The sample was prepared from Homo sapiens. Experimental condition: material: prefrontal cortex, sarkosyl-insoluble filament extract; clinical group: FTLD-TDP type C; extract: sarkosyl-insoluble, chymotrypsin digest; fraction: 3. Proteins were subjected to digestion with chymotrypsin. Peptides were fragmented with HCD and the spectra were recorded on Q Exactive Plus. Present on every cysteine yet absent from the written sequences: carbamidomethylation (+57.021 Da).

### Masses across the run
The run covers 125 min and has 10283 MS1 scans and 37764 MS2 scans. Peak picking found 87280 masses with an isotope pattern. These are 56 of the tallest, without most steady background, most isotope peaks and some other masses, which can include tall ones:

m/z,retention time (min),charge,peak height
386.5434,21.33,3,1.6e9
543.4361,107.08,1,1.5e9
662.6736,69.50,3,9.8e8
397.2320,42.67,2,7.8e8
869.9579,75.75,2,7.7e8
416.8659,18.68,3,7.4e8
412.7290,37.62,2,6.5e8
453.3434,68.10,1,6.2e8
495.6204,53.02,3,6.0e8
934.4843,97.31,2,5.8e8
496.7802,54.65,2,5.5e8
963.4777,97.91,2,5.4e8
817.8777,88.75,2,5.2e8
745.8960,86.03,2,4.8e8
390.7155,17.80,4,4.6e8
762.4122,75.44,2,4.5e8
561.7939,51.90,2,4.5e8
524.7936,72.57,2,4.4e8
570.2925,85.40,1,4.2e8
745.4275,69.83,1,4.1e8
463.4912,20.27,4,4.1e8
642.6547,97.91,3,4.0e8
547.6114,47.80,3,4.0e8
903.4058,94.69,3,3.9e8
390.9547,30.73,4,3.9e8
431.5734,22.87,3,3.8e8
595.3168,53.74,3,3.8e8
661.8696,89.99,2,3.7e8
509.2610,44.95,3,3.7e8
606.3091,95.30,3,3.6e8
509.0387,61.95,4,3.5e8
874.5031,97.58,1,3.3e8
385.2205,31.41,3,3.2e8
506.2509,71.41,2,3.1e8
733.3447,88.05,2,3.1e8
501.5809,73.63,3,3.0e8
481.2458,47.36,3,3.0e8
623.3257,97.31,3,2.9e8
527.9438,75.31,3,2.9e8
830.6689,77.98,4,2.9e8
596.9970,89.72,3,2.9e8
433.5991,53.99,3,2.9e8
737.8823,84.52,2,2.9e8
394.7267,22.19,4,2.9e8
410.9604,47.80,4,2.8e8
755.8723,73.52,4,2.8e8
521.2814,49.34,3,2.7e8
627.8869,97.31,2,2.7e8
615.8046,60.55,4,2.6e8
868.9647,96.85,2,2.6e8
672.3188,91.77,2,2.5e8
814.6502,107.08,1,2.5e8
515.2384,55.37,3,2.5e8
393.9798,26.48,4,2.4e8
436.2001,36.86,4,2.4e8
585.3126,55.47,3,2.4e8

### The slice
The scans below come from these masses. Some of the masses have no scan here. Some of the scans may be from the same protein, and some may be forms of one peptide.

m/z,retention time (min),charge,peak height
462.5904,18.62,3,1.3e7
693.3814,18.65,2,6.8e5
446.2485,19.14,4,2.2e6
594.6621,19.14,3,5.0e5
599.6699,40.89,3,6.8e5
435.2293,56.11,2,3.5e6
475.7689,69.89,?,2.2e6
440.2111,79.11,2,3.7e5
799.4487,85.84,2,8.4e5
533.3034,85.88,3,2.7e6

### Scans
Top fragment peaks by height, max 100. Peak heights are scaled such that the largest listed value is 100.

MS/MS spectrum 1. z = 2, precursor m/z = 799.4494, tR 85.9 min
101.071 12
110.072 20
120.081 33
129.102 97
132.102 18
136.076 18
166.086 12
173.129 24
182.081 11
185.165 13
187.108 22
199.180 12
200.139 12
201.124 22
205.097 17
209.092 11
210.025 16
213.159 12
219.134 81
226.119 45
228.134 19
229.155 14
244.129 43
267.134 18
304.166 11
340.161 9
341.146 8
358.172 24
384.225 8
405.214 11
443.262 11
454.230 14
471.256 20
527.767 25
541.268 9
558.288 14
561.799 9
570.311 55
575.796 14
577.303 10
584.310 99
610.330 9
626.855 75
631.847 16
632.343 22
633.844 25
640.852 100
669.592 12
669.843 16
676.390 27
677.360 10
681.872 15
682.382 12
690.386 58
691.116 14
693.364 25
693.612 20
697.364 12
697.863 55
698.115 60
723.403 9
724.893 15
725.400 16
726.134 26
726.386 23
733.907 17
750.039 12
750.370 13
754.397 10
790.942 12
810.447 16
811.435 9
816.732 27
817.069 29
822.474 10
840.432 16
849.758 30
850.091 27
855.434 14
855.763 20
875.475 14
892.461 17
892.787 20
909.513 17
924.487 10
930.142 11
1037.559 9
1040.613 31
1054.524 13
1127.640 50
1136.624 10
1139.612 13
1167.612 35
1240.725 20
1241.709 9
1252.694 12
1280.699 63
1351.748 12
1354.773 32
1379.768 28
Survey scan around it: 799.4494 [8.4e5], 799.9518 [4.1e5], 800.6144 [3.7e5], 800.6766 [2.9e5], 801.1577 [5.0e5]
ID: DKNISPRENILVSL
ID confidence: 99%
Fragment ions:
| m/z | ion |
|---|---|
| 640.852 | b11++ |
| 584.310 | b10++ |
| 219.134 | y2 |
| 1280.699 | b11 |
| 690.386 | b12++ |
| 1127.640 | y10 |
| 226.119 | b2-H2O |
| 244.129 | b2 |
| 1167.612 | b10 |
| 1354.773 | y12 |
| 1040.613 | y9 |
| 1379.768 | b12 |
| 527.767 | b9++ |
| 358.172 | b3 |
| 201.124 | y2-H2O |
| 187.108 | int VS |
| 632.343 | b11-NH3++ |
| 1240.725 | y11 |
| 471.256 | b4 |
| 228.134 | int NI |
| 132.102 | y1 |
| 733.907 | b13++ |
| 725.400 | b13-H2O++ M+1 |
| 631.847 | b11-H2O++ |
| 681.872 | b12-NH3++ |
| 724.893 | b13-H2O++ |
| 575.796 | b10-NH3++ |
| 454.230 | b4-NH3 |
| 558.288 | b5 |
| 185.165 | int LV-CO |
| 1054.524 | b9 |
| 1139.612 | a10 |
| 213.159 | int LV |
| 200.139 | int NI-CO |
| 1252.694 | a11 |
| 790.942 | parent-NH3++ |
| 443.262 | a4 |
| 811.435 | b7 |
| 340.161 | b3-H2O |
| 610.330 | int PRENI |
| 341.146 | b3-NH3 |

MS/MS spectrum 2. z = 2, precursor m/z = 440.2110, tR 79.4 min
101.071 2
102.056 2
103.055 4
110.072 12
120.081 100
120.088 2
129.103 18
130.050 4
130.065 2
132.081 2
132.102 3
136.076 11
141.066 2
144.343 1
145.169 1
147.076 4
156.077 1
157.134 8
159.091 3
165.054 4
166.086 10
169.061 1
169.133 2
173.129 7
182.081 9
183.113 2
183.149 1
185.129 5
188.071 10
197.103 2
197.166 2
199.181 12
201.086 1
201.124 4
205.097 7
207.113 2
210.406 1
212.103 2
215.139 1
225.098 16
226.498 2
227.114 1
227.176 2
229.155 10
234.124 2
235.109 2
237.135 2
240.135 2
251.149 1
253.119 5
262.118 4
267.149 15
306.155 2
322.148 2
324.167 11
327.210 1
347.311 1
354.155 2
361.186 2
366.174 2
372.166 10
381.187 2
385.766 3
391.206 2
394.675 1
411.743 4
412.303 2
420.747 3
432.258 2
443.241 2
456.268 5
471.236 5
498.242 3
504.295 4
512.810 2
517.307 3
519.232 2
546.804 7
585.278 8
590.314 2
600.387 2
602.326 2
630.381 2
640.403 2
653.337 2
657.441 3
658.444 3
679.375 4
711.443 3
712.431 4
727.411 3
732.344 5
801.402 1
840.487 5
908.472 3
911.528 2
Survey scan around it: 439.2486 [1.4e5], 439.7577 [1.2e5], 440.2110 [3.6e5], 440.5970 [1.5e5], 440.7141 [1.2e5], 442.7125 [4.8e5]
ID: FFSHVGW
ID confidence: 99%
Fragment ions:
| m/z | ion |
|---|---|
| 120.081 | F immonium |
| 267.149 | a2 |
| 110.072 | H immonium |
| 324.167 | int SHV |
| 372.166 | int FSH |
| 585.278 | y5 |
| 205.097 | y1 |
| 471.236 | int FSHV |
| 732.344 | y6 |
| 262.118 | y2 |
| 159.091 | W immonium |
| 498.242 | y4 |
| 306.155 | int SHV-H2O |
| 381.187 | int SHVG |
| 354.155 | int FSH-H2O |
| 361.186 | y3 |
| 519.232 | b4 |

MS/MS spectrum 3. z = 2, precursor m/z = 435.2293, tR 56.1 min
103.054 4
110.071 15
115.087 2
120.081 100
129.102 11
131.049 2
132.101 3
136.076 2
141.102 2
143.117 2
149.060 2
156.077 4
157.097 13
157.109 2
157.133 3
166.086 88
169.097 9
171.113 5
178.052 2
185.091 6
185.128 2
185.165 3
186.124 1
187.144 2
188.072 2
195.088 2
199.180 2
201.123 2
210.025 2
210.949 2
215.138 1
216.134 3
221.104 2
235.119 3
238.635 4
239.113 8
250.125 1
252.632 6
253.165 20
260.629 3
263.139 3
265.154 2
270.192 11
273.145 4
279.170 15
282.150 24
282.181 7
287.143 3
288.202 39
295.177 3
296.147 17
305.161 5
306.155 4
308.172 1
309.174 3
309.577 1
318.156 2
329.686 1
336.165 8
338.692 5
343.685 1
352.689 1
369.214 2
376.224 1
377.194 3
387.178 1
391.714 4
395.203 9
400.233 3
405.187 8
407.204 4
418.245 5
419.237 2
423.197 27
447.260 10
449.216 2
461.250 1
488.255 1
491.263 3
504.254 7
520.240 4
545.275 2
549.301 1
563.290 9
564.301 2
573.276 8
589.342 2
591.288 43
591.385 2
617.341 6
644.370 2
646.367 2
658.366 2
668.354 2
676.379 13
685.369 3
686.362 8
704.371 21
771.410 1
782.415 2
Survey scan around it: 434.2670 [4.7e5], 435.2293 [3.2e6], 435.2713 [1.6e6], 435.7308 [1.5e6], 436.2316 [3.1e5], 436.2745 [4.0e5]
ID: SPTHPALF
ID confidence: 99%
Fragment ions:
| m/z | ion |
|---|---|
| 120.081 | F immonium |
| 166.086 | y1 |
| 591.288 | b6 |
| 423.197 | b4 |
| 704.371 | b7 |
| 296.147 | b6++ |
| 110.071 | H immonium |
| 279.170 | y2 |
| 676.379 | a7 |
| 157.097 | a2 |
| 447.260 | y4 |
| 563.290 | a6 |
| 169.097 | int PA |
| 395.203 | a4 |
| 573.276 | b6-H2O |
| 686.362 | b7-H2O |
| 405.187 | b4-H2O |
| 239.113 | int TH |
| 336.165 | int PTH |
| 504.254 | int PTHPA |
| 282.181 | int PAL |
| 185.091 | b2 |
| 617.341 | int PTHPAL |
| 306.155 | int HPA |
| 391.714 | y7++ |
| 407.204 | int THPA |
| 287.143 | b6-H2O++ |
| 235.119 | int HP |
| 685.369 | y6 |
| 157.133 | int AL-CO |
| 260.629 | b5++ |
| 221.104 | int TH-H2O |
| 141.102 | int PA-CO |
| 318.156 | int PTH-H2O |
| 419.237 | int HPAL |
| 185.128 | int AL |
| 782.415 | y7 |
| 343.685 | b7-H2O++ |
| 352.689 | b7++ |

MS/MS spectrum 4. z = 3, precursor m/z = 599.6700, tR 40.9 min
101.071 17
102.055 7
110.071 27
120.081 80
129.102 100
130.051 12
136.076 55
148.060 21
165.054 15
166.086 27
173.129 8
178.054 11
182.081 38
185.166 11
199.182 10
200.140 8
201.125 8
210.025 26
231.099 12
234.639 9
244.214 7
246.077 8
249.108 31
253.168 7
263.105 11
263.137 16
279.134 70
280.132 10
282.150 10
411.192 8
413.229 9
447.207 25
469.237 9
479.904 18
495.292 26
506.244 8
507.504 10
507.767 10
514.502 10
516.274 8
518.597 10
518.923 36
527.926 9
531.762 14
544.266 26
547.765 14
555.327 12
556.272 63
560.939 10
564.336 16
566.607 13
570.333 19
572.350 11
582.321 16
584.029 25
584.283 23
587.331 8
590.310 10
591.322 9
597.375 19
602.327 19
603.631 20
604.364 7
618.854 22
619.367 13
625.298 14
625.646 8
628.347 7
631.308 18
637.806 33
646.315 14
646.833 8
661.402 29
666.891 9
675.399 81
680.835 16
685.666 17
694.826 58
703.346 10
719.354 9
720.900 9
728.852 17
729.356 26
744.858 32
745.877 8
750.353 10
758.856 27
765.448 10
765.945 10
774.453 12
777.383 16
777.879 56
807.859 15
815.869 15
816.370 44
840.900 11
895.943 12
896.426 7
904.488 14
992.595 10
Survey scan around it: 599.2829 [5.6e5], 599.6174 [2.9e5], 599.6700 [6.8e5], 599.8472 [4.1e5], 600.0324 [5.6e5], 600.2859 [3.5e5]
ID: unidentified

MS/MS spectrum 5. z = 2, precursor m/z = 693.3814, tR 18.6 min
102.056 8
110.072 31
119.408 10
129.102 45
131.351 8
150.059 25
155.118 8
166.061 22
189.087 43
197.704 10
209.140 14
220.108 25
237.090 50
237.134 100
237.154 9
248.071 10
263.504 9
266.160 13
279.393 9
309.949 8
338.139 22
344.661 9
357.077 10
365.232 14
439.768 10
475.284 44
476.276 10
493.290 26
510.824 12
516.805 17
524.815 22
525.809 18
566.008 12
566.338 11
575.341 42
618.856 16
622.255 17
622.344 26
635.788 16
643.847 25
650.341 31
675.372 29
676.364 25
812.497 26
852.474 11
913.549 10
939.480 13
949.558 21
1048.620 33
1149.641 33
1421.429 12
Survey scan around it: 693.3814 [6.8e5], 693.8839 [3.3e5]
ID: VHKQSKAVAVTSM
ID confidence: 99%
Fragment ions:
| m/z | ion |
|---|---|
| 237.134 | b2 |
| 237.090 | y2 |
| 475.284 | b9++ |
| 189.087 | int TS |
| 575.341 | b11++ |
| 1149.641 | y11 |
| 1048.620 | b10 |
| 110.072 | H immonium |
| 493.290 | b4 |
| 150.059 | y1 |
| 643.847 | y12++ |
| 524.815 | b10++ |
| 338.139 | y3 |
| 949.558 | b9 |
| 618.856 | b12++ |
| 365.232 | b3 |
| 209.140 | a2 |
| 266.160 | int HK |
| 566.338 | b11-H2O++ |
| 439.768 | b8++ |

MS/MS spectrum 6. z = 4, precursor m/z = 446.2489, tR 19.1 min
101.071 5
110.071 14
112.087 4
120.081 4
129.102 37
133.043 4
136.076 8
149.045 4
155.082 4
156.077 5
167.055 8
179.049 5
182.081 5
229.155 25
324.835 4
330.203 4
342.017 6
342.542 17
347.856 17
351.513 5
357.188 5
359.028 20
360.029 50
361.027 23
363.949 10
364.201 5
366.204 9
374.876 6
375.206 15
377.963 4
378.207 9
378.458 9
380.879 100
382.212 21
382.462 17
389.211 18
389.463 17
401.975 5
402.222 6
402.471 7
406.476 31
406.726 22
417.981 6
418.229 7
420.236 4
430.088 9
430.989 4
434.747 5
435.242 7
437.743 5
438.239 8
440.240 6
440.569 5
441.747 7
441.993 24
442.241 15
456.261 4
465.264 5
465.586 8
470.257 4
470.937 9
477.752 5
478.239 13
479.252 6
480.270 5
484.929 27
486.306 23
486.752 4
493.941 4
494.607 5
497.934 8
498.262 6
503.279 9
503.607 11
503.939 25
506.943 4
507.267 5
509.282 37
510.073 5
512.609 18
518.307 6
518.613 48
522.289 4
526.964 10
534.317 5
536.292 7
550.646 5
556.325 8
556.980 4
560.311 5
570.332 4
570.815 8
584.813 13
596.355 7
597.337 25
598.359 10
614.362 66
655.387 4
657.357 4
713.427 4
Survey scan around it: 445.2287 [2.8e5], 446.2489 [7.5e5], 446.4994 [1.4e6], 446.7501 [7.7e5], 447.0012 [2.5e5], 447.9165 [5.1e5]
ID: DNRSNKRTPVQRTPL
ID confidence: 99%
Fragment ions:
| m/z | ion |
|---|---|
| 614.362 | y5 |
| 518.613 | b13+++ |
| 484.929 | b12+++ |
| 229.155 | y2 |
| 597.337 | y5-NH3 |
| 441.993 | parent-NH3++++ |
| 486.306 | y4 |
| 442.241 | parent-NH3++++ M+1 |
| 584.813 | b10++ |
| 478.239 | b8-NH3++ |
| 598.359 | y10++ |
| 556.325 | y14+++ |
| 596.355 | y5-H2O |
| 441.747 | parent-H2O++++ |
| 518.307 | y13+++ |
| 101.071 | Q immonium |
| 357.188 | b9+++ |
| 534.317 | y9++ |
| 477.752 | b8-H2O++ |
| 486.752 | b8++ |
| 112.087 | R-NH3 immonium |
| 713.427 | y6 |
| 655.387 | y11++ |
| 324.835 | b8+++ |
| 330.203 | y3 |
| 456.261 | y8++ |

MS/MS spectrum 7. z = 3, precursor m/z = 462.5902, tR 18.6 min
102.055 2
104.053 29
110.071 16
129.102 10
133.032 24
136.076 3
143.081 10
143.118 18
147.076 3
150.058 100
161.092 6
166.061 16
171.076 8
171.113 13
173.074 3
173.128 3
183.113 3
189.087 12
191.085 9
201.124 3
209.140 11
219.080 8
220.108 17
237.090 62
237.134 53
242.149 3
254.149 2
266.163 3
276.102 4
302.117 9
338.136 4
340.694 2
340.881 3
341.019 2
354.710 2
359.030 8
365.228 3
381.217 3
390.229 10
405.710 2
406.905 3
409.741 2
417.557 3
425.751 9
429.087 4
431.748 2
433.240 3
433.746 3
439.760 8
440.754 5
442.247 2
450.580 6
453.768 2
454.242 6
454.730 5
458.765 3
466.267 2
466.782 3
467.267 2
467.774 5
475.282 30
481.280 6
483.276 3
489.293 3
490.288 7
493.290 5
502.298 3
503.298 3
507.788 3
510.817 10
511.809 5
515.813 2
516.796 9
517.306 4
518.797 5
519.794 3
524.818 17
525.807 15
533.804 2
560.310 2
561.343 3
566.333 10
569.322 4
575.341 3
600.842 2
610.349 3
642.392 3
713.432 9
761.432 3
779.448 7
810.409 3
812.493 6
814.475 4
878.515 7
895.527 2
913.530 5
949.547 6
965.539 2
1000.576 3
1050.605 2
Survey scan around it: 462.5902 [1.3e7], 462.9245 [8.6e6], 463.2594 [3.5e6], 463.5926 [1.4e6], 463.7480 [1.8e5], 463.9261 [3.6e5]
Same neutral mass as scan 5, at another charge and at about the same time. Recurring here: scan 5's b8++, b9, b9++, b10++, b11++, y1, y2 and y3.
ID: VHKQSKAVAVTSM
ID confidence: 99%
Fragment ions:
| m/z | ion |
|---|---|
| 150.058 | y1 |
| 237.090 | y2 |
| 237.134 | b2 |
| 475.282 | b9++ |
| 104.053 | M immonium |
| 143.118 | int AV-CO |
| 524.818 | b10++ |
| 110.071 | H immonium |
| 171.113 | int AV |
| 189.087 | int TS |
| 209.140 | a2 |
| 390.229 | b7++ |
| 566.333 | b11-H2O++ |
| 439.760 | b8++ |
| 171.076 | int TS-H2O |
| 219.080 | y2-H2O |
| 878.515 | b8 |
| 779.448 | b7 |
| 949.547 | b9 |
| 161.092 | int TS-CO |
| 493.290 | b4 |
| 338.136 | y3 |
| 610.349 | b12-NH3++ |
| 266.163 | int HK |
| 575.341 | b11++ |
| 365.228 | b3 |
| 242.149 | int AVA |
| 201.124 | int VT |
| 173.128 | int VT-CO |
| 183.113 | int VT-H2O |
| 761.432 | b7-H2O |
| 354.710 | b6++ |
| 515.813 | b10-H2O++ |

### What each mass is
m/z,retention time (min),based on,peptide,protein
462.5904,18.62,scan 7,VHKQSKAVAVTSM,DYNC1I2
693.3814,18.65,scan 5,VHKQSKAVAVTSM,DYNC1I2
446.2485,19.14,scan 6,DNRSNKRTPVQRTPL,DYNC1I2
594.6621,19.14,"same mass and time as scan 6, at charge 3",DNRSNKRTPVQRTPL,DYNC1I2
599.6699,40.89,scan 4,unknown,-
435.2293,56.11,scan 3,SPTHPALF,DYNC1I2
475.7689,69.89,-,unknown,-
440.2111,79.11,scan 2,FFSHVGW,SCD
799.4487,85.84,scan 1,DKNISPRENILVSL,SCD
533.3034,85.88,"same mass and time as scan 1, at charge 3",DKNISPRENILVSL,SCD

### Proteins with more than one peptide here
- Scans 1 and 2: 2 peptides of Stearoyl-CoA desaturase (SCD, O00767). These scans cover residues 178-184 and 277-290 of its 359 residues.
- Scans 3, 5, 6 and 7: 3 peptides of Cytoplasmic dynein 1 intermediate chain 2 (DYNC1I2, Q13409). These scans cover residues 361-375, 425-437 and 533-540 of its 638 residues.